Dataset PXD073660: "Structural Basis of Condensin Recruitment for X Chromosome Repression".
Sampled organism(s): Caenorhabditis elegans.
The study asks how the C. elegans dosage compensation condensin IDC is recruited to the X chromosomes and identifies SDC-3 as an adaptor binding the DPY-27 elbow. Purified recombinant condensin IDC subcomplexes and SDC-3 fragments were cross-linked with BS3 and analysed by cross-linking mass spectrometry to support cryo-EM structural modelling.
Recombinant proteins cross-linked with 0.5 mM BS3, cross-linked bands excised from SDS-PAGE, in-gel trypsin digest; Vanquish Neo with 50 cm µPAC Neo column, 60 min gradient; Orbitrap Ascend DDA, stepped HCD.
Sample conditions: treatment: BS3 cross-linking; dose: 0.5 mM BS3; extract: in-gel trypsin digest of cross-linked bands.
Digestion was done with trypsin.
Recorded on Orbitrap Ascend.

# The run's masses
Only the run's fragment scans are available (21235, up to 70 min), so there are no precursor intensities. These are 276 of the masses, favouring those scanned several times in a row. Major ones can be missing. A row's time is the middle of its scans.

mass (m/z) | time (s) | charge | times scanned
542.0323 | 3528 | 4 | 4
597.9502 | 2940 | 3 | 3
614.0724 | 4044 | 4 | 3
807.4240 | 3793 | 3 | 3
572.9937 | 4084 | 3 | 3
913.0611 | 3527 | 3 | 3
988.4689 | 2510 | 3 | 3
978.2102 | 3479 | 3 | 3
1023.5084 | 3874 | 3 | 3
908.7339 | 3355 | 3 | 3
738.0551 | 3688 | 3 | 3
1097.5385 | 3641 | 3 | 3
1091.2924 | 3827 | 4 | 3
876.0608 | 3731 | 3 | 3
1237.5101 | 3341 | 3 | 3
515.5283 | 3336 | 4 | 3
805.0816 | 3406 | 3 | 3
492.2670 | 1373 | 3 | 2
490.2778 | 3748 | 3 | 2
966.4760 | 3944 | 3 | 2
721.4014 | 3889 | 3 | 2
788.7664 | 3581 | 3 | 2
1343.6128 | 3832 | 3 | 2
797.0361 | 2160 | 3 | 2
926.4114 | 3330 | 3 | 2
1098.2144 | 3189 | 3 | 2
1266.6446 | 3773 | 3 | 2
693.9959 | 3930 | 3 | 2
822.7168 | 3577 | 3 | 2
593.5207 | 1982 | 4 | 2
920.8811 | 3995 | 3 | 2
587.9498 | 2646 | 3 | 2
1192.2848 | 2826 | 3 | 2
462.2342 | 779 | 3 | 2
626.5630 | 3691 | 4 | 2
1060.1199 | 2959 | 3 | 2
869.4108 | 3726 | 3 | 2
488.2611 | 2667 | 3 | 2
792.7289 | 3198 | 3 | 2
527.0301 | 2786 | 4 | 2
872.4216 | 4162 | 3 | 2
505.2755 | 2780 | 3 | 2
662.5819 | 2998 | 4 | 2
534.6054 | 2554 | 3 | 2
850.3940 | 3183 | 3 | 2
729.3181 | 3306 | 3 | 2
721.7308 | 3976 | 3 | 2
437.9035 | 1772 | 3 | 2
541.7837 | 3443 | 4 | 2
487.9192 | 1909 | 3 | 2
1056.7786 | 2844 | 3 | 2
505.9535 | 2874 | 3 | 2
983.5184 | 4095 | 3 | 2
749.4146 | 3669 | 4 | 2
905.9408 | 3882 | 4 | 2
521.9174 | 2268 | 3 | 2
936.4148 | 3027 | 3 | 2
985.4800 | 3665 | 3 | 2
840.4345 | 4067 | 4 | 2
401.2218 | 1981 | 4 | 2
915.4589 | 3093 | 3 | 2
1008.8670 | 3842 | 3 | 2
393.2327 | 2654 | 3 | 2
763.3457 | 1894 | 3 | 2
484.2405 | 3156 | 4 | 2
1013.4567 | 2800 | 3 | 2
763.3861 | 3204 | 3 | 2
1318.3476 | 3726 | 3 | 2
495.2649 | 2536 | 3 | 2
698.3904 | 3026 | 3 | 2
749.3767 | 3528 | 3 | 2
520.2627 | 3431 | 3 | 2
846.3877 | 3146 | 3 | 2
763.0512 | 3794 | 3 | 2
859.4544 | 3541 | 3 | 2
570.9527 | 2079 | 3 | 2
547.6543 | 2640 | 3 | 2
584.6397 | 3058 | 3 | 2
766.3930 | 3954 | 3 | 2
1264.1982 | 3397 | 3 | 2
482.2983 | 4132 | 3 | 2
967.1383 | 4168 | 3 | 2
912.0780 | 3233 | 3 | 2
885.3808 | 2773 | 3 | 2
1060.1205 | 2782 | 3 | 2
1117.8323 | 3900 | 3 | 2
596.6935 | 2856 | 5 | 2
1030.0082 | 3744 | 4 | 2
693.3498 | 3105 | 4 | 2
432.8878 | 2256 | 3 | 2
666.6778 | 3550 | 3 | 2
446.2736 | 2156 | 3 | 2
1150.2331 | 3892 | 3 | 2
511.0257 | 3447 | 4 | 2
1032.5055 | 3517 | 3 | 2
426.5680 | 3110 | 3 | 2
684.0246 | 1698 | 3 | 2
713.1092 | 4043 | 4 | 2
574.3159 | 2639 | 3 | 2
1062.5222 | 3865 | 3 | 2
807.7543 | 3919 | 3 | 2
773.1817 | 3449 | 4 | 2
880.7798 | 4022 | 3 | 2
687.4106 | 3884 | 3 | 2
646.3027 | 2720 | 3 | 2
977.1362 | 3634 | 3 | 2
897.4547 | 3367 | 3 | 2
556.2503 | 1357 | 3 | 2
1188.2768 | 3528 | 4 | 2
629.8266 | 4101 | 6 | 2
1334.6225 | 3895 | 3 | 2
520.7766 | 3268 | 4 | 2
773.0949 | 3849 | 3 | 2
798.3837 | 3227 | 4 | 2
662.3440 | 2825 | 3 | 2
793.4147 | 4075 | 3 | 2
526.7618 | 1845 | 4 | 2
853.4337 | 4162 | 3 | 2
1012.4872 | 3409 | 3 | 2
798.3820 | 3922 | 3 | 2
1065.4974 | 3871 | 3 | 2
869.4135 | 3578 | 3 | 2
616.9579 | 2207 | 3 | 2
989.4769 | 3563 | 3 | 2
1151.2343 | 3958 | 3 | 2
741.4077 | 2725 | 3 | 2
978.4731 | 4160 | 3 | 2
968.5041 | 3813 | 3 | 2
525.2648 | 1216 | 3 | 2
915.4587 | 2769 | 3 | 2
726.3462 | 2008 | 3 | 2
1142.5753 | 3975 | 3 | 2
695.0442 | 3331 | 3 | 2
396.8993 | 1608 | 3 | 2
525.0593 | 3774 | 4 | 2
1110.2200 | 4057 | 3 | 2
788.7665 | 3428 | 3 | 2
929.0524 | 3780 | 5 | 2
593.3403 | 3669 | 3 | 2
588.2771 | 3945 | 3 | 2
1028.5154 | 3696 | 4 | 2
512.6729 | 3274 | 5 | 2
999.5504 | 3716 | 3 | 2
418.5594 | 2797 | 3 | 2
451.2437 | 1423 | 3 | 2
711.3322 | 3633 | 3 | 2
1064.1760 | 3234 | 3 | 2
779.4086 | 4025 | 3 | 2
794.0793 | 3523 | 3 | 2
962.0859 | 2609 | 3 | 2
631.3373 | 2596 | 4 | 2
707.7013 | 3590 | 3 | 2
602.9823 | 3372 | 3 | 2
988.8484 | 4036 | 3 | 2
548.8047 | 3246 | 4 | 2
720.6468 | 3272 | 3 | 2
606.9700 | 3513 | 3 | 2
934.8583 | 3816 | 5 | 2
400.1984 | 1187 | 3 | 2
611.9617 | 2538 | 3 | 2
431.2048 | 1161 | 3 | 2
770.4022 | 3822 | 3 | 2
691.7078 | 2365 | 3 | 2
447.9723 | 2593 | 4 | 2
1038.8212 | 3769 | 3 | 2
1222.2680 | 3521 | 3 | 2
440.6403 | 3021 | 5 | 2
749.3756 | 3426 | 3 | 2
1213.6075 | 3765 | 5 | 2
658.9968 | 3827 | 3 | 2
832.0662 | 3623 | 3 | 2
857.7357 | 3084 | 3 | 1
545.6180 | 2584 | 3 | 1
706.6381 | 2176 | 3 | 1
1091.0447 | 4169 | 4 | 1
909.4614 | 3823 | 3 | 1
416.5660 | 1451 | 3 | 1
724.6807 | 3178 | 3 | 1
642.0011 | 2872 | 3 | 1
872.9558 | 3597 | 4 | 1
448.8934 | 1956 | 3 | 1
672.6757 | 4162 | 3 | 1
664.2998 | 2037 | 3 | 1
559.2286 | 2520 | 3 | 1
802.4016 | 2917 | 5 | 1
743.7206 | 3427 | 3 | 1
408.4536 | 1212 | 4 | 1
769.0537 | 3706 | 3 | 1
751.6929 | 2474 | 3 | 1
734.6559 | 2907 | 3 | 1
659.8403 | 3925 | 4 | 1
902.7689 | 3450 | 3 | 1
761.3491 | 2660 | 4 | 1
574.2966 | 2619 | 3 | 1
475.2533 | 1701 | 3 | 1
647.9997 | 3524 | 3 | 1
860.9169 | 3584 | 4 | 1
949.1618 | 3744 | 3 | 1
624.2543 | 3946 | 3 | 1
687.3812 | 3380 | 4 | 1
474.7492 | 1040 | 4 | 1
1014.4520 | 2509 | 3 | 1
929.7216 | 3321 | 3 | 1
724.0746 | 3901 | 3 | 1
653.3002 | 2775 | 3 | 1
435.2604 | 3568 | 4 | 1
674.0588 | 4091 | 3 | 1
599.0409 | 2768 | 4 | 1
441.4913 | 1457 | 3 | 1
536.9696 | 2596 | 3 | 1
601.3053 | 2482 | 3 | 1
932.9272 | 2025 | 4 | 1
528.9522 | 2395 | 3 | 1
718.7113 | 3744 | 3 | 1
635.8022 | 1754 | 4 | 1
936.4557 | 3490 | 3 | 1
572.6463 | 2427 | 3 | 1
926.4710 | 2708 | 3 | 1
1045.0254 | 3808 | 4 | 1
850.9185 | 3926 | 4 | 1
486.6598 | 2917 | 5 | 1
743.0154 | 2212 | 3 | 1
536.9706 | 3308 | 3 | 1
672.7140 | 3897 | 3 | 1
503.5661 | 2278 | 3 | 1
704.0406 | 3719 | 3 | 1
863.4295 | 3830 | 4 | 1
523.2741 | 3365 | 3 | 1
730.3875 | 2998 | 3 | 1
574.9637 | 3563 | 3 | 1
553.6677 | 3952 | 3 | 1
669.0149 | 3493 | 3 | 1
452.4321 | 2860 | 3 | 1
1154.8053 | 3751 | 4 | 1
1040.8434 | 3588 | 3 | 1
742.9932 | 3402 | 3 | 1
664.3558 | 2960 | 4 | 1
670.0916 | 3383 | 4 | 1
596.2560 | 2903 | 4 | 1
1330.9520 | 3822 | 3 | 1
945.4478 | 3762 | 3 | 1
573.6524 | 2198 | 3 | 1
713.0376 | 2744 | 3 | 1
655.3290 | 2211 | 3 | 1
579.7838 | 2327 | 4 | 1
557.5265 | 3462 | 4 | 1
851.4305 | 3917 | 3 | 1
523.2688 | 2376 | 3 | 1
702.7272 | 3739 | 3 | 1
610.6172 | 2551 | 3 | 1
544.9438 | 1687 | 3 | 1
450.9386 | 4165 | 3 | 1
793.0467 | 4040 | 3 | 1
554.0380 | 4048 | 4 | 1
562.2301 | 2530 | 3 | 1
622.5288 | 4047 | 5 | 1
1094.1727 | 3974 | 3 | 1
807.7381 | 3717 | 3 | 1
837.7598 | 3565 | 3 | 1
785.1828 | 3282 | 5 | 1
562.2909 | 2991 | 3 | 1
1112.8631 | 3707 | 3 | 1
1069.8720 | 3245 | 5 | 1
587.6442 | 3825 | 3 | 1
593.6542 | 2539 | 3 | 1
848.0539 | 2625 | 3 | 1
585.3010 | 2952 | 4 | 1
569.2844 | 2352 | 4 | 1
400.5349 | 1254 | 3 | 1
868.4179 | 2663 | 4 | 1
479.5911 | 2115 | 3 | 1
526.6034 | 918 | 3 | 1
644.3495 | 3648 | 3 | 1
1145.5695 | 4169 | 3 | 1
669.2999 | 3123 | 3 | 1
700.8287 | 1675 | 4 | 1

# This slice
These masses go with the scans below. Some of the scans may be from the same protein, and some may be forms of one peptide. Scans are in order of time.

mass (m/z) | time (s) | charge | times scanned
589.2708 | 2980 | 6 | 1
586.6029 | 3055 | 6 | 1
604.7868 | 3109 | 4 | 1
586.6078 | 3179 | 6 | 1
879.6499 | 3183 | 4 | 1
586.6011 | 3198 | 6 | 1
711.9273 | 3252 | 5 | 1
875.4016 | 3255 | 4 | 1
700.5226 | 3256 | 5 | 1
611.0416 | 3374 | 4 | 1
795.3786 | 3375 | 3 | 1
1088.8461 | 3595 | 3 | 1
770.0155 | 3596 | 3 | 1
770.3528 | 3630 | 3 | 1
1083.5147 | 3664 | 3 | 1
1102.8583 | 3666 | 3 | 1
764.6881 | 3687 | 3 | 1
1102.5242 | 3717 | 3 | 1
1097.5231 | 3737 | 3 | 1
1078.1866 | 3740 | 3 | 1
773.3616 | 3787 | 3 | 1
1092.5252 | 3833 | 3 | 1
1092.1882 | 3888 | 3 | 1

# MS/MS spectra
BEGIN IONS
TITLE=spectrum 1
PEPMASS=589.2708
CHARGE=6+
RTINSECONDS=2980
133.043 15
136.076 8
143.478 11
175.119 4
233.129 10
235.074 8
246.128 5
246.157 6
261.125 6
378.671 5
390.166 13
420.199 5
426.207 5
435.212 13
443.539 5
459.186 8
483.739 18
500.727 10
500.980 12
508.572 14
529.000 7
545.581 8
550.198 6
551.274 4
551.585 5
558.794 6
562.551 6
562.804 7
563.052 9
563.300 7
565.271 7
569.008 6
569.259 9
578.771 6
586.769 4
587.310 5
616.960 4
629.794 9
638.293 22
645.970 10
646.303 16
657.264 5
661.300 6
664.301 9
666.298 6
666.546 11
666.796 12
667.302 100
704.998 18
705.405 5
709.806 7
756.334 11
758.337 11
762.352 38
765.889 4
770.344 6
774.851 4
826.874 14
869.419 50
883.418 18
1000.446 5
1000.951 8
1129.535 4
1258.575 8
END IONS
Fragment matches: 175.119 = y1 +R | 246.157 = y2 +A | 770.344 = y6 | 762.352 = y12^2 | 508.572 = y12^3 | 826.874 = y13^2 +E | 551.585 = y13^3 | 883.418 = y14^2 +I | 638.293 = y15^3 +M(+15.99) | 1000.446 = y16^2 +S | 667.302 = y16^3 | 704.998 = y17^3 +I | 758.337 = y18^3 +C(+57.02) | 657.264 = b6 | 756.334 = b7 +V | 378.671 = b7^2 | 869.419 = b8 +L | 435.212 = b8^2 | 483.739 = b9^2 +P | 1129.535 = b10 +Y | 565.271 = b10^2 | 1258.575 = b11 +E | 629.794 = b11^2 | 709.806 = b12^2 +C(+57.02) | 426.207 = b8-18^2 | 233.129 = int. PY-28 | 235.074 = int. SM(+15.99) | 261.125 = int. PY | 390.166 = int. PYE | 550.198 = int. PYEC(+57.02) | 133.043 = Imm-C(cam) | 136.076 = Imm-Y | 1000.951 = y16^2 iso1
Suggested sequence: M(+15.99)TDGHVVLPYEC(+57.02)ISM(+15.99)IEPHREAYEEHEAR
Assignment confidence: secure
Also possible: none found
From: Chromosome condensation protein dpy-27 (dpy-27, P48996)

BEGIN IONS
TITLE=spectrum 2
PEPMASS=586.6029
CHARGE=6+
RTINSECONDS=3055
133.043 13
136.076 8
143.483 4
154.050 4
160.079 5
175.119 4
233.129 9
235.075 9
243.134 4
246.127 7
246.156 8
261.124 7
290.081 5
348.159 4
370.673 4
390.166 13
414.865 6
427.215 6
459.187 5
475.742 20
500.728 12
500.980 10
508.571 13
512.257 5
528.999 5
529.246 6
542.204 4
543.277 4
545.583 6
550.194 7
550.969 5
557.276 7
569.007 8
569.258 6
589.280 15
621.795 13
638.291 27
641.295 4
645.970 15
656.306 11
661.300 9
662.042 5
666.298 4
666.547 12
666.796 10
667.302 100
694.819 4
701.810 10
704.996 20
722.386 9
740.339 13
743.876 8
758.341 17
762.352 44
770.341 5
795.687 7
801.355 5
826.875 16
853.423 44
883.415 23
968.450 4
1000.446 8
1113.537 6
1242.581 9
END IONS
Compared with scan 1, this peptide measures about 16.01 Da lighter. Shared peaks include scan 1's y12^2, y12^3, y13^2, y14^2, y15^3, y16^2, y16^3 and y17^3. Shifted by that mass, divided by the ion's charge: that scan's b7 to 740.339, b7^2 to 370.673, b8 to 853.423, b8^2 to 427.215, b9^2 to 475.742.
Fragment matches: 175.119 = y1 +R | 246.156 = y2 +A | 512.257 = y4 +HE | 641.295 = y5 +E | 770.341 = y6 +E | 762.352 = y12^2 | 508.571 = y12^3 | 826.875 = y13^2 +E | 883.415 = y14^2 +I | 589.280 = y14^3 | 638.291 = y15^3 +M(+15.99) | 1000.446 = y16^2 +S | 667.302 = y16^3 | 704.996 = y17^3 +I | 801.355 = y19^3 +EC(+57.02) | 542.204 = b5 | 740.339 = b7 +VV | 370.673 = b7^2 | 853.423 = b8 +L | 427.215 = b8^2 | 475.742 = b9^2 +P | 1113.537 = b10 +Y | 557.276 = b10^2 | 1242.581 = b11 +E | 621.795 = b11^2 | 701.810 = b12^2 +C(+57.02) | 968.450 = y16-64^2 | 233.129 = int. PY-28 | 235.075 = int. SM(+15.99) | 243.134 = int. IE | 261.124 = int. PY | 290.081 = int. EC(+57.02) | 348.159 = int. ISM(+15.99) | 390.166 = int. PYE | 550.194 = int. PYEC(+57.02) | 133.043 = Imm-C(cam) | 136.076 = Imm-Y
Suggested sequence: MTDGHVVLPYEC(+57.02)ISM(+15.99)IEPHREAYEEHEAR
Assignment confidence: secure
Also possible: none found
From: Chromosome condensation protein dpy-27 (dpy-27, P48996)

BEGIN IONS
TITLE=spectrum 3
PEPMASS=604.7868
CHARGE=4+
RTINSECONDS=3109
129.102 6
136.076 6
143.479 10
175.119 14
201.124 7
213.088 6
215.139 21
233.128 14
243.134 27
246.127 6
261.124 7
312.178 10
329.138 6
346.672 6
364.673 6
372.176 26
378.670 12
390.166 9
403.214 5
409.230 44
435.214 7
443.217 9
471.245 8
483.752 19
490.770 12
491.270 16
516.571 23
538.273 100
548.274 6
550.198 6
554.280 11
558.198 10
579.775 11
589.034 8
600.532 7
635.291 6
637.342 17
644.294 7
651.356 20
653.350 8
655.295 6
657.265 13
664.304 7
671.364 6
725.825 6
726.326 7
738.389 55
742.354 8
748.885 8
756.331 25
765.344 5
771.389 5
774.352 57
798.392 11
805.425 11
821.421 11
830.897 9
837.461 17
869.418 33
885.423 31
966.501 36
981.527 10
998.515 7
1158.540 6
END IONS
Relative to scan 1, this peptide measures about 1114.46 Da lighter. The peaks in common include that scan's b6, b7, b7^2, b8, b8^2 and y1. Shifted by that mass, divided by the ion's charge: that scan's y16^2 to 443.217 (y7^2 here).
Fragment matches: 175.119 = y1 +R | 312.178 = y2 +H | 409.230 = y3 +P | 538.273 = y4 +E | 651.356 = y5 +I | 798.392 = y6 +M(+15.99) | 885.423 = y7 +S | 443.217 = y7^2 | 998.515 = y8 +I | 1158.540 = y9 +C(+57.02) | 579.775 = y9^2 | 644.294 = y10^2 +E | 725.825 = y11^2 +Y | 774.352 = y12^2 +P | 516.571 = y12^3 | 830.897 = y13^2 +L | 558.198 = b5 | 657.265 = b6 +V | 329.138 = b6^2 | 756.331 = b7 +V | 378.670 = b7^2 | 869.418 = b8 +L | 435.214 = b8^2 | 261.124 = y4-17^2 | 821.421 = y7-64 | 635.291 = y10-18^2 | 742.354 = y12-64^2 | 765.344 = y12-18^2 | 805.425 = b8-64 | 600.532 = p-17^4 | 201.124 = int. IS | 215.139 = int. IE-28 | 243.134 = int. IE | 390.166 = int. PYE | 550.198 = int. PYEC(+57.02) | 136.076 = Imm-Y | 726.326 = y11^2 iso1
Suggested sequence: M(+15.99)TDGHVVLPYEC(+57.02)ISM(+15.99)IEPHR
Assignment confidence: probable
Also possible: none found
From: Chromosome condensation protein dpy-27 (dpy-27, P48996)

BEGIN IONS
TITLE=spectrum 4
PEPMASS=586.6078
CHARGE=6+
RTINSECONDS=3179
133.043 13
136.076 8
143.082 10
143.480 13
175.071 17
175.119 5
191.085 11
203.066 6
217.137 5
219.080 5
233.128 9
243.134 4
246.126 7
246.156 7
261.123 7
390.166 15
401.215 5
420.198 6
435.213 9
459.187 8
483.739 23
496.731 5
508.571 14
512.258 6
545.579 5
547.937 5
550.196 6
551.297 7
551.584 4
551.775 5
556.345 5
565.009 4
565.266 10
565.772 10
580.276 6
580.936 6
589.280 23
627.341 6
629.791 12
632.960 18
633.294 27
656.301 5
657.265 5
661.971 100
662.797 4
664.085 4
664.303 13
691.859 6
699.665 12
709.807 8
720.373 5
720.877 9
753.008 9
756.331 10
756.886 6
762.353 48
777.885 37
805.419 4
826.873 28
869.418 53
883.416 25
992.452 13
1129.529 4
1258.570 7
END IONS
The same precursor as scan 2, but 2 min later. A modification may sit on another residue here, which would move the fragments between the two sites. The peaks in common include scan 2's y1, y2, y4, y12^2, y12^3, y13^2, y14^2 and y14^3.
Fragment matches: 175.119 = y1 +R | 246.156 = y2 +A | 512.258 = y4 +HE | 762.353 = y12^2 | 508.571 = y12^3 | 826.873 = y13^2 +E | 551.584 = y13^3 | 883.416 = y14^2 +I | 589.280 = y14^3 | 632.960 = y15^3 +M | 992.452 = y16^2 +S | 661.971 = y16^3 | 699.665 = y17^3 +I | 753.008 = y18^3 +C(+57.02) | 657.265 = b6 | 756.331 = b7 +V | 869.418 = b8 +L | 435.213 = b8^2 | 483.739 = b9^2 +P | 1129.529 = b10 +Y | 565.266 = b10^2 | 1258.570 = b11 +E | 629.791 = b11^2 | 709.807 = b12^2 +C(+57.02) | 805.419 = b8-64 | 191.085 = int. SM-28 | 219.080 = int. SM | 233.128 = int. PY-28 | 243.134 = int. IE | 261.123 = int. PY | 390.166 = int. PYE | 550.196 = int. PYEC(+57.02) | 133.043 = Imm-C(cam) | 136.076 = Imm-Y | 565.772 = b10^2 iso1 | 633.294 = y15^3 iso1
Suggested sequence: M(+15.99)TDGHVVLPYEC(+57.02)ISMIEPHREAYEEHEAR
Assignment confidence: probable
Also possible: none found
From: Chromosome condensation protein dpy-27 (dpy-27, P48996)

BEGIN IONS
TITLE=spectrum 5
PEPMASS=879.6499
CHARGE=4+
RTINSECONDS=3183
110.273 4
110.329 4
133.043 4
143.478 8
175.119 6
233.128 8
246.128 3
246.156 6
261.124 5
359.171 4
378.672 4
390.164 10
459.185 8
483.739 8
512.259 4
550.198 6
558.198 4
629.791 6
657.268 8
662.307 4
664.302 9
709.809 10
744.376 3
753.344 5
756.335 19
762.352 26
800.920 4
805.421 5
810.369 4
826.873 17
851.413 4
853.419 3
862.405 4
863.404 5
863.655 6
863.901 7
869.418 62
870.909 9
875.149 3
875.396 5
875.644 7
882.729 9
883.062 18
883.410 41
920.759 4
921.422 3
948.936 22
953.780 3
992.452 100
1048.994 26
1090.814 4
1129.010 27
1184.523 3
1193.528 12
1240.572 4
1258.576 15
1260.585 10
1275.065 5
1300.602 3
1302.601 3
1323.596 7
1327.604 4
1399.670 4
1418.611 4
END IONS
Fragment matches: 175.119 = y1 +R | 246.156 = y2 +A | 512.259 = y4 +HE | 762.352 = y12^2 | 826.873 = y13^2 +E | 883.410 = y14^2 +I | 948.936 = y15^2 +M | 992.452 = y16^2 +S | 1048.994 = y17^2 +I | 1129.010 = y18^2 +C(+57.02) | 1193.528 = y19^2 +E | 1275.065 = y20^2 +Y | 1323.596 = y21^2 +P | 882.729 = y21^3 | 558.198 = b5 | 657.268 = b6 +V | 756.335 = b7 +V | 378.672 = b7^2 | 869.418 = b8 +L | 483.739 = b9^2 +P | 1258.576 = b11 +YE | 629.791 = b11^2 | 1418.611 = b12 +C(+57.02) | 709.809 = b12^2 | 753.344 = y12-18^2 | 1184.523 = y19-18^2 | 805.421 = b8-64 | 851.413 = b8-18 | 1240.572 = b11-18 | 863.404 = p-64^4 | 875.149 = p-17^4 | 233.128 = int. PY-28 | 261.124 = int. PY | 390.164 = int. PYE | 550.198 = int. PYEC(+57.02) | 133.043 = Imm-C(cam) | 863.655 = p-64^4 iso1 | 863.901 = p-64^4 iso2 | 875.396 = p-17^4 iso1 | 875.644 = p-17^4 iso2 | 883.062 = y21^3 iso1
Suggested sequence: M(+15.99)TDGHVVLPYEC(+57.02)ISMIEPHREAYEEHEAR picked at isotope +1
Assignment confidence: secure
Also possible: none found
From: Chromosome condensation protein dpy-27 (dpy-27, P48996)

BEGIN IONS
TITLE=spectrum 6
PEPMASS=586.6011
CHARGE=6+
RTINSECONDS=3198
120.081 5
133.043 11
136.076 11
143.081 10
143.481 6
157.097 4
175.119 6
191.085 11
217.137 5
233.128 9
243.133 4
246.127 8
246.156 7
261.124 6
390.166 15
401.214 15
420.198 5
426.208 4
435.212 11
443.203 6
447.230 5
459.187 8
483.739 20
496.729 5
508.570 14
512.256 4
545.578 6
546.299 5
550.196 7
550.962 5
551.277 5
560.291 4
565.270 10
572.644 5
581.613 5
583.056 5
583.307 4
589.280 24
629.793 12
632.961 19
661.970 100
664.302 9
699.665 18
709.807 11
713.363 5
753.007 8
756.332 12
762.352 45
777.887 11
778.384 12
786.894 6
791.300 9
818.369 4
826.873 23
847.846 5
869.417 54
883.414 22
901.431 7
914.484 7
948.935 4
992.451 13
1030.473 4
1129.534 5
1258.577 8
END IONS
The same precursor as scan 2, but 2 min later. A modification may sit on another residue here, which would move the fragments between the two sites. The peaks in common include scan 2's y1, y2, y4, y12^2, y12^3, y13^2, y14^2 and y14^3.
Fragment matches: 175.119 = y1 +R | 246.156 = y2 +A | 512.256 = y4 +HE | 762.352 = y12^2 | 508.570 = y12^3 | 826.873 = y13^2 +E | 883.414 = y14^2 +I | 589.280 = y14^3 | 948.935 = y15^2 +M | 632.961 = y15^3 | 992.451 = y16^2 +S | 661.970 = y16^3 | 699.665 = y17^3 +I | 753.007 = y18^3 +C(+57.02) | 756.332 = b7 | 869.417 = b8 +L | 435.212 = b8^2 | 483.739 = b9^2 +P | 1129.534 = b10 +Y | 565.270 = b10^2 | 1258.577 = b11 +E | 629.793 = b11^2 | 709.807 = b12^2 +C(+57.02) | 426.208 = b8-18^2 | 233.128 = int. PY-28 | 243.133 = int. IE | 261.124 = int. PY | 390.166 = int. PYE | 550.196 = int. PYEC(+57.02) | 133.043 = Imm-C(cam) | 136.076 = Imm-Y
Suggested sequence: M(+15.99)TDGHVVLPYEC(+57.02)ISMIEPHREAYEEHEAR
Assignment confidence: secure
Also possible: none found
From: Chromosome condensation protein dpy-27 (dpy-27, P48996)

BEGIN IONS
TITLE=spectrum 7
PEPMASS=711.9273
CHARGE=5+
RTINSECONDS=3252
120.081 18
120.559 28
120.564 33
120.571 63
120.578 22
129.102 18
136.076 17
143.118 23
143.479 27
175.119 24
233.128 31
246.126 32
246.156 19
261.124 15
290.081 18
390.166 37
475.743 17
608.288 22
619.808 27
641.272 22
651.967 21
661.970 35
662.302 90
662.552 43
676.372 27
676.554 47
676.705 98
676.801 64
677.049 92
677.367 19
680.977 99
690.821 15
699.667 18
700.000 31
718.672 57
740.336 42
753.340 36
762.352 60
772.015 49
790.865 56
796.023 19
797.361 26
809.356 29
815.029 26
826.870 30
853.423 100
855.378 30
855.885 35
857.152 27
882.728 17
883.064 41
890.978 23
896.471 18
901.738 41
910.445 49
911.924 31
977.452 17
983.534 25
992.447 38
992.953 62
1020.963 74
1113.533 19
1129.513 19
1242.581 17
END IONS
Fragment matches: no assignments
Suggested sequence: none found

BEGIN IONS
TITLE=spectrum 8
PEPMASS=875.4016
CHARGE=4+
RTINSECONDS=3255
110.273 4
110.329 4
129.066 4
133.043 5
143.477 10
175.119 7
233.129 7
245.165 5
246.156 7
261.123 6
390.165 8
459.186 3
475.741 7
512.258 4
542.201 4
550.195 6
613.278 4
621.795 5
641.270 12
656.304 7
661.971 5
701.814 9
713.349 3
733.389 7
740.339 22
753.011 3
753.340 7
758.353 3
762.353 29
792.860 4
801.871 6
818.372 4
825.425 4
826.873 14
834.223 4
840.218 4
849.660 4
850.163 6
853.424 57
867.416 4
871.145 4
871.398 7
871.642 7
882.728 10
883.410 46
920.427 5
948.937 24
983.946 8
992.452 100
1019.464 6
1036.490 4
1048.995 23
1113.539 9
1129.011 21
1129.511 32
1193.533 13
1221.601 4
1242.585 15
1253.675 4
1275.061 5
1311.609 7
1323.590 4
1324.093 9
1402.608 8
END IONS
Relative to scan 6, this peptide measures about 15.99 Da lighter. Recurring here: scan 6's y4, y12^2, y13^2, y14^2, y15^2, y16^2, y16^3 and y18^3. Moved by the same mass, divided by the ion's charge: that scan's b7 to 740.339, b8 to 853.424, b9^2 to 475.741, b10 to 1113.539, b11 to 1242.585.
Fragment matches: 175.119 = y1 +R | 246.156 = y2 +A | 512.258 = y4 +HE | 762.353 = y12^2 | 826.873 = y13^2 +E | 883.410 = y14^2 +I | 948.937 = y15^2 +M | 992.452 = y16^2 +S | 661.971 = y16^3 | 1048.995 = y17^2 +I | 1129.011 = y18^2 +C(+57.02) | 753.011 = y18^3 | 1193.533 = y19^2 +E | 1275.061 = y20^2 +Y | 1323.590 = y21^2 +P | 882.728 = y21^3 | 920.427 = y22^3 +L | 542.201 = b5 | 641.270 = b6 +V | 740.339 = b7 +V | 853.424 = b8 +L | 475.741 = b9^2 +P | 1113.539 = b10 +Y | 1242.585 = b11 +E | 621.795 = b11^2 | 1402.608 = b12 +C(+57.02) | 701.814 = b12^2 | 758.353 = b13^2 +I | 801.871 = b14^2 +S | 753.340 = y12-18^2 | 983.946 = y16-17^2 | 792.860 = b14-18^2 | 613.278 = a6 | 825.425 = a8 | 871.145 = p-17^4 | 233.129 = int. PY-28 | 261.123 = int. PY | 390.165 = int. PYE | 550.195 = int. PYEC(+57.02) | 133.043 = Imm-C(cam) | 871.398 = p-17^4 iso1 | 871.642 = p-17^4 iso2 | 1129.511 = y18^2 iso1 | 1324.093 = y21^2 iso1
Suggested sequence: MTDGHVVLPYEC(+57.02)ISMIEPHREAYEEHEAR
Assignment confidence: secure
Also possible: none found
From: Chromosome condensation protein dpy-27 (dpy-27, P48996)

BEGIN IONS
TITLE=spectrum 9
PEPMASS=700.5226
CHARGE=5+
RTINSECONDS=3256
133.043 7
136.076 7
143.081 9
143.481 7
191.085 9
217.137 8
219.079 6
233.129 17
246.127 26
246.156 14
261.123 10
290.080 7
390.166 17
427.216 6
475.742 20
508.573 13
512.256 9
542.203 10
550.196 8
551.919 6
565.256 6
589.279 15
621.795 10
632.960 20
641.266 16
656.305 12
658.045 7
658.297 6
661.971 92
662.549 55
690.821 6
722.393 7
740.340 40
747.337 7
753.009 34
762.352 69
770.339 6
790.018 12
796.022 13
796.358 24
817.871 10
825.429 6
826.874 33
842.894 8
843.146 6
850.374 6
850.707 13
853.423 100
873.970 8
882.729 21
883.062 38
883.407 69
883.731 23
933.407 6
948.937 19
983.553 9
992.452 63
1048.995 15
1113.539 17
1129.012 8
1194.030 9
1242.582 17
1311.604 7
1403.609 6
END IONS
The same neutral mass as scan 8, at another charge and at about the same time. The peaks in common include scan 8's y14^2, y15^2, y16^2, y16^3, y17^2, y18^2, y18^3 and y21^3.
Fragment matches: 246.156 = y2 +AR | 512.256 = y4 +HE | 770.339 = y6 +EE | 933.407 = y7 +Y | 762.352 = y12^2 | 508.573 = y12^3 | 826.874 = y13^2 +E | 883.407 = y14^2 +I | 589.279 = y14^3 | 948.937 = y15^2 +M | 632.960 = y15^3 | 992.452 = y16^2 +S | 661.971 = y16^3 | 1048.995 = y17^2 +I | 1129.012 = y18^2 +C(+57.02) | 753.009 = y18^3 | 796.022 = y19^3 +E | 850.374 = y20^3 +Y | 882.729 = y21^3 +P | 542.203 = b5 | 641.266 = b6 +V | 740.340 = b7 +V | 853.423 = b8 +L | 427.216 = b8^2 | 475.742 = b9^2 +P | 1113.539 = b10 +Y | 1242.582 = b11 +E | 621.795 = b11^2 | 817.871 = y13-18^2 | 825.429 = a8 | 191.085 = int. SM-28 | 219.079 = int. SM | 233.129 = int. PY-28 | 261.123 = int. PY | 290.080 = int. EC(+57.02) | 390.166 = int. PYE | 550.196 = int. PYEC(+57.02) | 133.043 = Imm-C(cam) | 136.076 = Imm-Y | 796.358 = y19^3 iso1 | 850.707 = y20^3 iso1 | 883.062 = y21^3 iso1
Suggested sequence: MTDGHVVLPYEC(+57.02)ISMIEPHREAYEEHEAR
Assignment confidence: secure
Also possible: none found
From: Chromosome condensation protein dpy-27 (dpy-27, P48996)

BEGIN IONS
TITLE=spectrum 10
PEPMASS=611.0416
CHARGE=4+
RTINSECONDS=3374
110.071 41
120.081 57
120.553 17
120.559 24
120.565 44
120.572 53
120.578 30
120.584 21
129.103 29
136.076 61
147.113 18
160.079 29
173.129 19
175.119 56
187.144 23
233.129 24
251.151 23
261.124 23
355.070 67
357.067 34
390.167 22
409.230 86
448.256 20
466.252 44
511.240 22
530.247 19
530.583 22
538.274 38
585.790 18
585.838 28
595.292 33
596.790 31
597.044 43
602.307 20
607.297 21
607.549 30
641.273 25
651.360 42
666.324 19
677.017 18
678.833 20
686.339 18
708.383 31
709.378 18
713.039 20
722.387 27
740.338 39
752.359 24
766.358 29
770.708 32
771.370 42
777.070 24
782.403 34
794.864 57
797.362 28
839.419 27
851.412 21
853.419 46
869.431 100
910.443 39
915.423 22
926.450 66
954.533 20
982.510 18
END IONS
Fragment matches: no assignments
Suggested sequence: none found

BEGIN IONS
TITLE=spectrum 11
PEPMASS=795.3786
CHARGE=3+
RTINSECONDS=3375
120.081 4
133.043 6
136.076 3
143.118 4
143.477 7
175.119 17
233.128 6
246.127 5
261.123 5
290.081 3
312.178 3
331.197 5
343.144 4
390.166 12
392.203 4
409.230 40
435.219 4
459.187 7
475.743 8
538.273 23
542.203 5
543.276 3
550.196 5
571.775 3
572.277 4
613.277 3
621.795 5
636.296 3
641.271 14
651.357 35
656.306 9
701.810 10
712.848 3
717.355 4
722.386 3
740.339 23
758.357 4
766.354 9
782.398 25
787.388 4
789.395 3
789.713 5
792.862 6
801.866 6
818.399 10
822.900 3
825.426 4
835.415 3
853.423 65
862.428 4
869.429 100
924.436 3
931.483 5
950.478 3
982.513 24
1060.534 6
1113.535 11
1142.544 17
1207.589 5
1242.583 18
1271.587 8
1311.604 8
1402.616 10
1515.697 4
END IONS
Compared with scan 3, the neutral mass is about 32.00 Da lighter. Shared peaks include that scan's y1, y2, y3, y4 and y5.
Fragment matches: 175.119 = y1 +R | 312.178 = y2 +H | 409.230 = y3 +P | 538.273 = y4 +E | 651.357 = y5 +I | 782.398 = y6 +M | 869.429 = y7 +S | 435.219 = y7^2 | 982.513 = y8 +I | 1142.544 = y9 +C(+57.02) | 571.775 = y9^2 | 1271.587 = y10 +E | 636.296 = y10^2 | 766.354 = y12^2 +PY | 822.900 = y13^2 +L | 542.203 = b5 | 641.271 = b6 +V | 740.339 = b7 +V | 853.423 = b8 +L | 950.478 = b9 +P | 475.743 = b9^2 | 1113.535 = b10 +Y | 1242.583 = b11 +E | 621.795 = b11^2 | 1402.616 = b12 +C(+57.02) | 701.810 = b12^2 | 1515.697 = b13 +I | 758.357 = b13^2 | 801.866 = b14^2 +S | 392.203 = y3-17 | 835.415 = b8-18 | 792.862 = b14-18^2 | 613.277 = a6 | 825.426 = a8 | 233.128 = int. PY-28 | 261.123 = int. PY | 290.081 = int. EC(+57.02) | 390.166 = int. PYE | 550.196 = int. PYEC(+57.02) | 133.043 = Imm-C(cam) | 136.076 = Imm-Y | 572.277 = y9^2 iso1
Suggested sequence: MTDGHVVLPYEC(+57.02)ISMIEPHR
Assignment confidence: secure
Also possible: none found
From: Chromosome condensation protein dpy-27 (dpy-27, P48996)

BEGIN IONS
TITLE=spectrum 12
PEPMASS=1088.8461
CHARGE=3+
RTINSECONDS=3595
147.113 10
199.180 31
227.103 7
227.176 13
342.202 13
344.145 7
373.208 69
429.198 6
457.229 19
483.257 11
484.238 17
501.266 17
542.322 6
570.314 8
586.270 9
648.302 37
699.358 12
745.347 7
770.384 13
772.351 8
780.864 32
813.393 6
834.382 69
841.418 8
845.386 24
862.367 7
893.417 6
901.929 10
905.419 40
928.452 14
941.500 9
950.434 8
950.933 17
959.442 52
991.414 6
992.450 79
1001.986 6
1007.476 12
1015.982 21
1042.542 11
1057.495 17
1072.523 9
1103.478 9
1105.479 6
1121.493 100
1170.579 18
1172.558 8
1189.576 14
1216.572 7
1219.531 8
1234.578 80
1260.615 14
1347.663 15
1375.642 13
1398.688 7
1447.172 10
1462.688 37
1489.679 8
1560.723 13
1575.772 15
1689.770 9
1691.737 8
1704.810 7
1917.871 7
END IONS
Fragment matches: 147.113 = y1 +K | 373.208 = y3 +PE | 501.266 = y4 +Q | 648.302 = y5 +M(+15.99) | 834.382 = y6 +W | 905.419 = y7 +A | 992.450 = y8 +S | 1121.493 = y9 +E | 1234.578 = y10 +I | 1347.663 = y11 +I | 1462.688 = y12 +D | 1575.772 = y13 +L | 1704.810 = y14 +E | 227.176 = b2 +II | 342.202 = b3 +D | 457.229 = b4 +D | 570.314 = b5 +L | 699.358 = b6 +E | 813.393 = b7 +N | 941.500 = b8 +K | 1042.542 = b9 +T | 1189.576 = b10 +M(+15.99) | 1260.615 = b11 +A | 1375.642 = b12 +D | 1489.679 = b13 +N | 745.347 = b13^2 | 1560.723 = b14 +A | 780.864 = b14^2 | 1689.770 = b15 +E | 845.386 = b15^2 | 901.929 = b16^2 +L | 1917.871 = b17 +D | 959.442 = b17^2 | 1015.982 = b18^2 +I | 1072.523 = b19^2 +I | 483.257 = y4-18 | 484.238 = y4-17 | 770.384 = y6-64 | 841.418 = y7-64 | 928.452 = y8-64 | 1057.495 = y9-64 | 1103.478 = y9-18 | 1170.579 = y10-64 | 1216.572 = y10-18 | 1398.688 = y12-64 | 1172.558 = b10-17 | 772.351 = b14-17^2 | 893.417 = b16-17^2 | 950.434 = b17-18^2 | 950.933 = b17-17^2 | 1007.476 = b18-17^2 | 199.180 = a2 | 542.322 = a5 | 227.103 = int. PE | 344.145 = int. IDD | 429.198 = int. AELD
Suggested sequence: IIDDLENKTM(+15.99)ADNAELDIIESAWM(+15.99)QPEK
Assignment confidence: secure
Also possible: none found
From: Chromosome condensation protein dpy-27 (dpy-27, P48996)

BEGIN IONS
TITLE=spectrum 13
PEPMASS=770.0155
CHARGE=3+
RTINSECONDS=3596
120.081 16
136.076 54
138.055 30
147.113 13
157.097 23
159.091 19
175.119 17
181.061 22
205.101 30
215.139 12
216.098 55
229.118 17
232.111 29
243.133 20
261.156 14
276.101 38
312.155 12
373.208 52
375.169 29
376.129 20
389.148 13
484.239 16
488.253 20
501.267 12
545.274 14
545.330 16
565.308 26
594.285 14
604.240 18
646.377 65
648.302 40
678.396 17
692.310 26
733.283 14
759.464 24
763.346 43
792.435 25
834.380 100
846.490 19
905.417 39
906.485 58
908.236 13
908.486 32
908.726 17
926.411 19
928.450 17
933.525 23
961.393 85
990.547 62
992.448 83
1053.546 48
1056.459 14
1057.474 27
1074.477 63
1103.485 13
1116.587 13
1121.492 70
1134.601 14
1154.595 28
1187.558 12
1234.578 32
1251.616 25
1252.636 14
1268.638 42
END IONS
Compared with scan 12, the neutral mass is about 956.49 Da lighter. The peaks in common include that scan's y3, y4, y5, y6, y7, y8, y9 and y10. Moved by the same mass: that scan's b14 to 604.240 (b6 here), b15 to 733.283 (b7 here), b17 to 961.393 (b9 here).
Fragment matches: 147.113 = y1 +K | 373.208 = y3 +PE | 501.267 = y4 +Q | 648.302 = y5 +M(+15.99) | 834.380 = y6 +W | 905.417 = y7 +A | 992.448 = y8 +S | 1121.492 = y9 +E | 1234.578 = y10 +I | 604.240 = b6 | 733.283 = b7 +E | 961.393 = b9 +LD | 1074.477 = b10 +I | 1187.558 = b11 +I | 484.239 = y4-17 | 928.450 = y8-64 | 1103.485 = y9-18 | 1056.459 = b10-18 | 205.101 = a2 | 159.091 = Imm-W
Suggested sequence: TMADNAELDIIESAWM(+15.99)QPEK
Assignment confidence: probable
Also possible: none found
From: Chromosome condensation protein dpy-27 (dpy-27, P48996)

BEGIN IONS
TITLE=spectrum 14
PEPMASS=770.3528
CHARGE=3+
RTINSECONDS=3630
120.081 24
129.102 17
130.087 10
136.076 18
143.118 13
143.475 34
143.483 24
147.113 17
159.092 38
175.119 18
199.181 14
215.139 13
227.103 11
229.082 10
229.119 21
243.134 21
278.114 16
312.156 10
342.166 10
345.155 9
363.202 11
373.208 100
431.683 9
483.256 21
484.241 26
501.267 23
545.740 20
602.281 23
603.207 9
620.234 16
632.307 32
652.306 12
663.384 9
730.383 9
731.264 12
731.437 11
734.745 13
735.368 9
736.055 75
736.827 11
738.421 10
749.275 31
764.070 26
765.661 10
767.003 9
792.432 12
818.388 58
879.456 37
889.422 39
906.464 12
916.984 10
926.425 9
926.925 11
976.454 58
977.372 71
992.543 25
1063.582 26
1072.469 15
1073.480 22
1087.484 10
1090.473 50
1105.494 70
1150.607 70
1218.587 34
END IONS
Fragment matches: 147.113 = y1 +K | 373.208 = y3 +PE | 501.267 = y4 +Q | 632.307 = y5 +M | 818.388 = y6 +W | 889.422 = y7 +A | 976.454 = y8 +S | 1105.494 = y9 +E | 1218.587 = y10 +I | 620.234 = b6 | 749.275 = b7 +E | 1090.473 = b10 +LDI | 129.102 = y1-18 | 130.087 = y1-17 | 483.256 = y4-18 | 484.241 = y4-17 | 1087.484 = y9-18 | 603.207 = b6-17 | 731.264 = b7-18 | 1072.469 = b10-18 | 215.139 = int. EL-28 | 227.103 = int. PE | 229.119 = int. LD | 243.134 = int. EL | 345.155 = int. SAW | 159.092 = Imm-W | 1073.480 = b10-18 iso1
Suggested sequence: TM(+15.99)ADNAELDIIESAWMQPEK picked at isotope +1
Assignment confidence: secure
Also possible: none found
From: Chromosome condensation protein dpy-27 (dpy-27, P48996)

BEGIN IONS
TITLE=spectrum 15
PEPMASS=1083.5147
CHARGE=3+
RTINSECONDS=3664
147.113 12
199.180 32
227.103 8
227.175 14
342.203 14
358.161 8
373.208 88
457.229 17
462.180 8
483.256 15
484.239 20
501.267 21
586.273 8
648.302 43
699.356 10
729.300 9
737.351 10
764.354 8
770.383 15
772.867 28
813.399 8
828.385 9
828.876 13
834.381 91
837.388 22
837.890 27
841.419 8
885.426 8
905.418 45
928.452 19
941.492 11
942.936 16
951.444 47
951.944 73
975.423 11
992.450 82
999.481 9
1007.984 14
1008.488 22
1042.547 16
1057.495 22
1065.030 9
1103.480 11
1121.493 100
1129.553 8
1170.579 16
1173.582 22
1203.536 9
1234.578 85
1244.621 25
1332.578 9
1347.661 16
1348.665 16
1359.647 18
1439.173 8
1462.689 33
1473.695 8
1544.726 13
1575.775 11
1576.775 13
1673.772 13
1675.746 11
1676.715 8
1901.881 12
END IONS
Compared with scan 12, this peptide measures about 15.99 Da lighter. The peaks in common include that scan's y6, y7, y8, y9, y10, y11, y12 and y13. Moved by the same mass, divided by the ion's charge: that scan's b10 to 1173.582, b11 to 1244.621, b12 to 1359.647, b13 to 1473.695, b13^2 to 737.351.
Fragment matches: 147.113 = y1 +K | 373.208 = y3 +PE | 501.267 = y4 +Q | 648.302 = y5 +M(+15.99) | 834.381 = y6 +W | 905.418 = y7 +A | 992.450 = y8 +S | 1121.493 = y9 +E | 1234.578 = y10 +I | 1347.661 = y11 +I | 1462.689 = y12 +D | 1575.775 = y13 +L | 227.175 = b2 +II | 342.203 = b3 +D | 457.229 = b4 +D | 699.356 = b6 +LE | 813.399 = b7 +N | 941.492 = b8 +K | 1042.547 = b9 +T | 1173.582 = b10 +M | 1244.621 = b11 +A | 1359.647 = b12 +D | 1473.695 = b13 +N | 737.351 = b13^2 | 1544.726 = b14 +A | 772.867 = b14^2 | 1673.772 = b15 +E | 837.388 = b15^2 | 1901.881 = b17 +LD | 951.444 = b17^2 | 1007.984 = b18^2 +I | 483.256 = y4-18 | 484.239 = y4-17 | 770.383 = y6-64 | 841.419 = y7-64 | 928.452 = y8-64 | 975.423 = y8-17 | 1057.495 = y9-64 | 1103.480 = y9-18 | 1170.579 = y10-64 | 764.354 = b14-17^2 | 828.385 = b15-18^2 | 828.876 = b15-17^2 | 942.936 = b17-17^2 | 999.481 = b18-17^2 | 199.180 = a2 | 227.103 = int. PE | 358.161 = int. DLE | 462.180 = int. WM(+15.99)Q | 837.890 = b15^2 iso1 | 951.944 = b17^2 iso1 | 1008.488 = b18^2 iso1 | 1348.665 = y11 iso1 | 1576.775 = y13 iso1
Suggested sequence: IIDDLENKTMADNAELDIIESAWM(+15.99)QPEK
Assignment confidence: secure
Also possible: none found
From: Chromosome condensation protein dpy-27 (dpy-27, P48996)

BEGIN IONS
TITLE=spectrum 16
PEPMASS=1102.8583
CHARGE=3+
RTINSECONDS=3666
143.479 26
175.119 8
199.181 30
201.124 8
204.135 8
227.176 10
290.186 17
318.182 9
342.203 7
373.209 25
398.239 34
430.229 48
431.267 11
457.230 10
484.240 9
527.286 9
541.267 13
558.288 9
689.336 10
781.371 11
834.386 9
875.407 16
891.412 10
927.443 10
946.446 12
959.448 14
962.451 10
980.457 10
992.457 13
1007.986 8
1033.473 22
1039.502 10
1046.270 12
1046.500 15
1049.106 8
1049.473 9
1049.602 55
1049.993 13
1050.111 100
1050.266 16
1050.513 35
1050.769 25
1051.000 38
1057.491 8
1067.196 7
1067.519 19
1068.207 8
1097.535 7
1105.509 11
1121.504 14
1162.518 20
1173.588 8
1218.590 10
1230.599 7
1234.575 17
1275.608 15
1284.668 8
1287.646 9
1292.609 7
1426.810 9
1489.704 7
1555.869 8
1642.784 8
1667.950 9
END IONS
Fragment matches: no assignments
Suggested sequence: no confident match

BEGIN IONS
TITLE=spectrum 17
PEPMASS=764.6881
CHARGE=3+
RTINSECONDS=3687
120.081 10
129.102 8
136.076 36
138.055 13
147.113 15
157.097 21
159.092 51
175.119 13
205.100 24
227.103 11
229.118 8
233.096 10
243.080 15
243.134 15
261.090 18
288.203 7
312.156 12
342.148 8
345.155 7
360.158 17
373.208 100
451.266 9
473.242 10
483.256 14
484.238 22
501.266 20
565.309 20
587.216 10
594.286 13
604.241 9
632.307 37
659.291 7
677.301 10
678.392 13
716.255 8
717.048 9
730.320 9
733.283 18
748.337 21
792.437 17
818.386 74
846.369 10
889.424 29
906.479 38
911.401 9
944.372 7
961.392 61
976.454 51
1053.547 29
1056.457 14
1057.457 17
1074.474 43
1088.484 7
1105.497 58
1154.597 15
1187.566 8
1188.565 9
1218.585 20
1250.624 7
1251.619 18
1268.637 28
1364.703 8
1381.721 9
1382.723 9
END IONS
Relative to scan 13, this peptide measures about 15.98 Da lighter. The peaks in common include scan 13's b6, b7, b9, b10, b11, y1, y3 and y4. Shifted by that mass: scan 13's y5 to 632.307, y6 to 818.386, y7 to 889.424, y8 to 976.454, y9 to 1105.497.
Fragment matches: 147.113 = y1 +K | 373.208 = y3 +PE | 501.266 = y4 +Q | 632.307 = y5 +M | 818.386 = y6 +W | 889.424 = y7 +A | 976.454 = y8 +S | 1105.497 = y9 +E | 1218.585 = y10 +I | 233.096 = b2 +TM | 604.241 = b6 | 733.283 = b7 +E | 846.369 = b8 +L | 961.392 = b9 +D | 1074.474 = b10 +I | 1187.566 = b11 +I | 129.102 = y1-18 | 483.256 = y4-18 | 484.238 = y4-17 | 587.216 = b6-17 | 716.255 = b7-17 | 944.372 = b9-17 | 1056.457 = b10-18 | 1057.457 = b10-17 | 205.100 = a2 | 227.103 = int. PE | 229.118 = int. LD | 243.134 = int. EL | 345.155 = int. SAW | 159.092 = Imm-W | 1188.565 = b11 iso1
Suggested sequence: TMADNAELDIIESAWMQPEK
Assignment confidence: secure
Also possible: none found
From: Chromosome condensation protein dpy-27 (dpy-27, P48996)

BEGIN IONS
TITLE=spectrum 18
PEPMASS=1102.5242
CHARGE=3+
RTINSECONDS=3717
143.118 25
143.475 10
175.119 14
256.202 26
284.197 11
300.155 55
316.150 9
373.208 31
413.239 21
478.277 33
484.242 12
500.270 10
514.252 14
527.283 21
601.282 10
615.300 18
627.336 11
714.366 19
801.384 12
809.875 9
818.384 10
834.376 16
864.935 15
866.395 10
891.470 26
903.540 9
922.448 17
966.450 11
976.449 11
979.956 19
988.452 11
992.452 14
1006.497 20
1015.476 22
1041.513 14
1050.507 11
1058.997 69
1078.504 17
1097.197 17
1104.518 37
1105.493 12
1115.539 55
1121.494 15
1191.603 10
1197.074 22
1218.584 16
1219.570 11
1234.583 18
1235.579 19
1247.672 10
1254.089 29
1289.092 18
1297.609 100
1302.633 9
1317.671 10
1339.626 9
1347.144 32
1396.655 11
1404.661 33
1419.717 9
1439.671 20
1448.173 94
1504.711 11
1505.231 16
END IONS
Fragment matches: 373.208 = y3 +PEK | 834.376 = y6 +WM(+15.99)Q | 992.452 = y8 +SA | 1121.494 = y9 +E | 1234.583 = y10 +I | 1218.584 = y21^2 | 1396.655 = y24^2 +LEN | 284.197 = b2 +(+57.02)-II | 514.252 = b4 +DD | 627.336 = b5 +L | 801.384 = b14^2 | 922.448 = b16^2 +EL | 979.956 = b17^2 +D | 484.242 = y4-17 | 143.118 = a1 | 256.202 = a2 | 1235.579 = y10 iso1
Suggested sequence: (+57.02)-IIDDLENKTMADNAELDIIESAWM(+15.99)QPEK
Assignment confidence: outside chance
Also possible: none found
From: Chromosome condensation protein dpy-27 (dpy-27, P48996), if the peptide is right

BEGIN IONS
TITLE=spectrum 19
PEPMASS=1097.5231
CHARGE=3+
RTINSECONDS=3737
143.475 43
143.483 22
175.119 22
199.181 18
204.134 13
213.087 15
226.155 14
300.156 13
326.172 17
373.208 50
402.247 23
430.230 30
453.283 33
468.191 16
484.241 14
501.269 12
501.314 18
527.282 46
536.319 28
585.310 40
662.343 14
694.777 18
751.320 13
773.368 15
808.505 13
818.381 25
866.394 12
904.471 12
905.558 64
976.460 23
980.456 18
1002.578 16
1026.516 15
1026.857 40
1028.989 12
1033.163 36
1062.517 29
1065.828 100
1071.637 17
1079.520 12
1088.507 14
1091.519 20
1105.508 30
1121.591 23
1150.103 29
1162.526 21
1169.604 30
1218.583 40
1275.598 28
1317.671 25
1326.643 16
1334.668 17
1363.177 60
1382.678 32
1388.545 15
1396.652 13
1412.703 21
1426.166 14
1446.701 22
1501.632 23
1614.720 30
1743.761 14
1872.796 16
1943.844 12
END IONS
Fragment matches: 373.208 = y3 +PEK | 501.269 = y4 +Q | 818.381 = y6 +WM | 976.460 = y8 +SA | 1105.508 = y9 +E | 1218.583 = y10 +I | 1446.701 = y12 +DI | 1275.598 = y22^2 | 1396.652 = y24^2 +LE | 866.394 = b15^2 | 980.456 = b17^2 +LD | 484.241 = y4-17 | 1091.519 = p-18^3
Suggested sequence: (+42.01)-IIDDLENKTM(+15.99)ADNAELDIIESAWMQPEK
Assignment confidence: outside chance
Also possible: none found
From: Chromosome condensation protein dpy-27 (dpy-27, P48996), if the peptide is right

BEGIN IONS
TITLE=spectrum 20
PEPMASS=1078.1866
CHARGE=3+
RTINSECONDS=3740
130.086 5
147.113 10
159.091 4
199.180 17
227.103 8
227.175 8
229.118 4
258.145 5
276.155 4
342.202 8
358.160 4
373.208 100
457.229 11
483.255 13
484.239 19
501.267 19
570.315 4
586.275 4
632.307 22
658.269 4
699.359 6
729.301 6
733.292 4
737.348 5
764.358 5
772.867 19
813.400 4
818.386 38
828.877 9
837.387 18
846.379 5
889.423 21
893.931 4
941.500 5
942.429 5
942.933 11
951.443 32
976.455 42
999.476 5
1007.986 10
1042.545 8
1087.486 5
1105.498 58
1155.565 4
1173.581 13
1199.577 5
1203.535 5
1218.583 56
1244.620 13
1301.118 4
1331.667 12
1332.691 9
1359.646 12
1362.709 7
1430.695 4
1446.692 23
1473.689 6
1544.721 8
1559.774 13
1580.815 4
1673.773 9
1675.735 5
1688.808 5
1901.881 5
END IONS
Against scan 15, this peptide measures about 15.98 Da lighter. The peaks in common include scan 15's b15, b15^2, b17, b17^2, b18^2, y1, y3 and y4. Moved by the same mass: that scan's y5 to 632.307, y6 to 818.386, y7 to 889.423, y8 to 976.455, y9 to 1105.498.
Fragment matches: 147.113 = y1 +K | 276.155 = y2 +E | 373.208 = y3 +P | 501.267 = y4 +Q | 632.307 = y5 +M | 818.386 = y6 +W | 889.423 = y7 +A | 976.455 = y8 +S | 1105.498 = y9 +E | 1218.583 = y10 +I | 1331.667 = y11 +I | 1446.692 = y12 +D | 1559.774 = y13 +L | 1688.808 = y14 +E | 227.175 = b2 +II | 342.202 = b3 +D | 457.229 = b4 +D | 570.315 = b5 +L | 699.359 = b6 +E | 813.400 = b7 +N | 941.500 = b8 +K | 1042.545 = b9 +T | 1173.581 = b10 +M | 1244.620 = b11 +A | 1359.646 = b12 +D | 1473.689 = b13 +N | 737.348 = b13^2 | 1544.721 = b14 +A | 772.867 = b14^2 | 1673.773 = b15 +E | 837.387 = b15^2 | 893.931 = b16^2 +L | 1901.881 = b17 +D | 951.443 = b17^2 | 1007.986 = b18^2 +I | 1301.118 = b23^2 | 130.086 = y1-17 | 258.145 = y2-18 | 483.255 = y4-18 | 484.239 = y4-17 | 1087.486 = y9-18 | 1155.565 = b10-18 | 764.358 = b14-17^2 | 828.877 = b15-17^2 | 942.933 = b17-17^2 | 999.476 = b18-17^2 | 1199.577 = b22-17^2 | 199.180 = a2 | 227.103 = int. PE | 229.118 = int. ID | 358.160 = int. DLE | 159.091 = Imm-W
Suggested sequence: IIDDLENKTMADNAELDIIESAWMQPEK
Assignment confidence: secure
Also possible: none found
From: Chromosome condensation protein dpy-27 (dpy-27, P48996)

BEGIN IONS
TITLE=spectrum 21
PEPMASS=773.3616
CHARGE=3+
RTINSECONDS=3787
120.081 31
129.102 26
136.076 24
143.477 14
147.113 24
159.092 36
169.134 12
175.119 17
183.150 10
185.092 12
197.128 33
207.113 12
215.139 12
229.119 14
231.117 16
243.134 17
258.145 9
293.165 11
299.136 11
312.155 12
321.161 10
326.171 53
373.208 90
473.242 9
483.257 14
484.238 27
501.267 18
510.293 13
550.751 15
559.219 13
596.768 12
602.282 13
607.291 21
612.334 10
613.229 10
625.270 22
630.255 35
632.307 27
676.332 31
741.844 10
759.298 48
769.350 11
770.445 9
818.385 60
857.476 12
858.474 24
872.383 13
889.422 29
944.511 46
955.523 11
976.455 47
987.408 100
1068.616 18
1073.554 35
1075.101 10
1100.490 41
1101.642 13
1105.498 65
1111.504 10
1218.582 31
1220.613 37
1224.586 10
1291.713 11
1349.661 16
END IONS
Fragment matches: 147.113 = y1 +K | 373.208 = y3 +PE | 501.267 = y4 +Q | 632.307 = y5 +M | 818.385 = y6 +W | 889.422 = y7 +A | 976.455 = y8 +S | 1105.498 = y9 +E | 1218.582 = y10 +I | 559.219 = b5 | 630.255 = b6 +A | 759.298 = b7 +E | 872.383 = b8 +L | 987.408 = b9 +D | 1100.490 = b10 +I | 129.102 = y1-18 | 258.145 = y2-18 | 483.257 = y4-18 | 484.238 = y4-17 | 613.229 = b6-17 | 231.117 = a2 | 215.139 = int. EL-28 | 229.119 = int. LD | 243.134 = int. EL | 159.092 = Imm-W
Suggested sequence: (+26.02)-TMADNAELDIIESAWMQPEK
Assignment confidence: uncertain
Also possible: none found
From: Chromosome condensation protein dpy-27 (dpy-27, P48996), if the peptide is right

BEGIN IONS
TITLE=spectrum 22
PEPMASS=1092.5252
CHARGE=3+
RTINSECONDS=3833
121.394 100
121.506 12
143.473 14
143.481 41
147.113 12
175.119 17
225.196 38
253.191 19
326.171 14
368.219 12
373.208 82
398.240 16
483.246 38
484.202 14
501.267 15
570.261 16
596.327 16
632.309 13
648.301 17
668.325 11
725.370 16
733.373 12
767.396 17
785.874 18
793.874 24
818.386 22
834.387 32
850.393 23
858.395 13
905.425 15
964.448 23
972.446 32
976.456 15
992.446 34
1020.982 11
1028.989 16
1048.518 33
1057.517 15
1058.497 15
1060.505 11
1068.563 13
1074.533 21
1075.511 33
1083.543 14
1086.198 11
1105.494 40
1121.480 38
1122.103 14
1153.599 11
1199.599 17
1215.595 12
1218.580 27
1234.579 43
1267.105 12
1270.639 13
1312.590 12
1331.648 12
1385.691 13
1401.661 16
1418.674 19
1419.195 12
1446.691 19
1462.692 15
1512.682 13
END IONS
Fragment matches: 147.113 = y1 +K | 373.208 = y3 +PE | 501.267 = y4 +Q | 632.309 = y5 +M | 818.386 = y6 +W | 976.456 = y8 +SA | 1105.494 = y9 +E | 1218.580 = y10 +I | 1446.691 = y12 +DI | 1401.661 = y24-17^2 | 1020.982 = b18-17^2
Suggested sequence: IIDDLENK(+43.01)TMADNAELDIIESAWMQPEK
Assignment confidence: outside chance
Also possible: (+43.01)-IIDDLENKTMADNAELDIIESAWMQPEK - outside chance
From: Chromosome condensation protein dpy-27 (dpy-27, P48996), if the peptide is right

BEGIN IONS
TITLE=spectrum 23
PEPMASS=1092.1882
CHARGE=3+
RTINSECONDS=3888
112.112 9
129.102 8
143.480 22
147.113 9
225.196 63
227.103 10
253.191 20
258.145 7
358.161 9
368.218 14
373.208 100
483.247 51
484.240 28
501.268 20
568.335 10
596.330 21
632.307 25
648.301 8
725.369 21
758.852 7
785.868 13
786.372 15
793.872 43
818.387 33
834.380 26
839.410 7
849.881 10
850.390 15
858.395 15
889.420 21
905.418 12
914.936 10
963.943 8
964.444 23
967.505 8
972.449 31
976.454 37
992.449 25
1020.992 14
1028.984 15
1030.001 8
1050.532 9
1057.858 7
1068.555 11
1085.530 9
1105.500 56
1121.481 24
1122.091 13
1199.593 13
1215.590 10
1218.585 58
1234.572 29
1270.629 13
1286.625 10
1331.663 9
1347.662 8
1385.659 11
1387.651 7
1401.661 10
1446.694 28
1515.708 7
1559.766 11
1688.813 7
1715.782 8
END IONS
Compared with scan 12, the neutral mass is about 10.03 Da heavier. Recurring here: that scan's y1, y3 and y4.
Fragment matches: 147.113 = y1 +K | 373.208 = y3 +PE | 501.268 = y4 +Q | 632.307 = y5 +M | 818.387 = y6 +W | 889.420 = y7 +A | 976.454 = y8 +S | 1105.500 = y9 +E | 1218.585 = y10 +I | 1331.663 = y11 +I | 1446.694 = y12 +D | 1559.766 = y13 +L | 1688.813 = y14 +E | 253.191 = b2 +(+26.02)-II | 368.218 = b3 +D | 483.247 = b4 +D | 596.330 = b5 +L | 725.369 = b6 +E | 839.410 = b7 +N | 967.505 = b8 +K | 1068.555 = b9 +T | 1215.590 = b10 +M(+15.99) | 1286.625 = b11 +A | 1401.661 = b12 +D | 1515.708 = b13 +N | 793.872 = b14^2 +A | 1715.782 = b15 +E | 858.395 = b15^2 | 914.936 = b16^2 +L | 972.449 = b17^2 +D | 1028.984 = b18^2 +I | 1085.530 = b19^2 +I | 1387.651 = b24^2 | 129.102 = y1-18 | 258.145 = y2-18 | 484.240 = y4-17 | 1050.532 = b9-18 | 849.881 = b15-17^2 | 963.943 = b17-17^2 | 112.112 = a1 | 225.196 = a2 | 568.335 = a5 | 227.103 = int. PE | 358.161 = int. DLE | 850.390 = b15-17^2 iso1
Suggested sequence: (+26.02)-IIDDLENKTM(+15.99)ADNAELDIIESAWMQPEK
Assignment confidence: favoured
Also possible: none found
From: Chromosome condensation protein dpy-27 (dpy-27, P48996), if the peptide is right

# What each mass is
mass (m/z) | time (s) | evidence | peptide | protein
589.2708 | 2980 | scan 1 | M(+15.99)TDGHVVLPYEC(+57.02)ISM(+15.99)IEPHREAYEEHEAR | dpy-27
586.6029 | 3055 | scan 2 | MTDGHVVLPYEC(+57.02)ISM(+15.99)IEPHREAYEEHEAR | dpy-27
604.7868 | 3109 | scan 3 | M(+15.99)TDGHVVLPYEC(+57.02)ISM(+15.99)IEPHR | dpy-27
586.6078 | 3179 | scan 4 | M(+15.99)TDGHVVLPYEC(+57.02)ISMIEPHREAYEEHEAR | dpy-27
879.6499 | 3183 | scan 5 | M(+15.99)TDGHVVLPYEC(+57.02)ISMIEPHREAYEEHEAR picked at isotope +1 | dpy-27
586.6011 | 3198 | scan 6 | M(+15.99)TDGHVVLPYEC(+57.02)ISMIEPHREAYEEHEAR | dpy-27
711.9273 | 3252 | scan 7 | unlabelled | -
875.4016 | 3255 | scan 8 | MTDGHVVLPYEC(+57.02)ISMIEPHREAYEEHEAR | dpy-27
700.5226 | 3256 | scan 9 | MTDGHVVLPYEC(+57.02)ISMIEPHREAYEEHEAR | dpy-27
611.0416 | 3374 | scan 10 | unlabelled | -
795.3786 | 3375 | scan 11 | MTDGHVVLPYEC(+57.02)ISMIEPHR | dpy-27
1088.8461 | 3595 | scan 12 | IIDDLENKTM(+15.99)ADNAELDIIESAWM(+15.99)QPEK | dpy-27
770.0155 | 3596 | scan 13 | TMADNAELDIIESAWM(+15.99)QPEK | dpy-27
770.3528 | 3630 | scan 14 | TM(+15.99)ADNAELDIIESAWMQPEK picked at isotope +1 | dpy-27
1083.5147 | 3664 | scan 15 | IIDDLENKTMADNAELDIIESAWM(+15.99)QPEK | dpy-27
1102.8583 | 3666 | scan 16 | unlabelled | -
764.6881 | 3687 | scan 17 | TMADNAELDIIESAWMQPEK | dpy-27
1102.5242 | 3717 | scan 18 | (+57.02)-IIDDLENKTMADNAELDIIESAWM(+15.99)QPEK (only a guess) | dpy-27, if the peptide is right
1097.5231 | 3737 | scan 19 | (+42.01)-IIDDLENKTM(+15.99)ADNAELDIIESAWMQPEK (only a guess) | dpy-27, if the peptide is right
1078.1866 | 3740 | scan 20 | IIDDLENKTMADNAELDIIESAWMQPEK | dpy-27
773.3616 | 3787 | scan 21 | (+26.02)-TMADNAELDIIESAWMQPEK (only a guess) | dpy-27, if the peptide is right
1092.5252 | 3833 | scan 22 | IIDDLENK(+43.01)TMADNAELDIIESAWMQPEK (only a guess) | dpy-27, if the peptide is right
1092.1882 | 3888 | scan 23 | (+26.02)-IIDDLENKTM(+15.99)ADNAELDIIESAWMQPEK (uncertain) | dpy-27, if the peptide is right

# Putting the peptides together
- Scans 1, 2, 3, 4, 5, 6, 8, 9, 11, 12, 13, 14, 15, 17 and 20: 4 peptides of Chromosome condensation protein dpy-27 (dpy-27, P48996). These scans cover residues 1037-1064 and 1083-1111 of its 1469 residues. Scans 18, 19, 21, 22 and 23 may belong here too.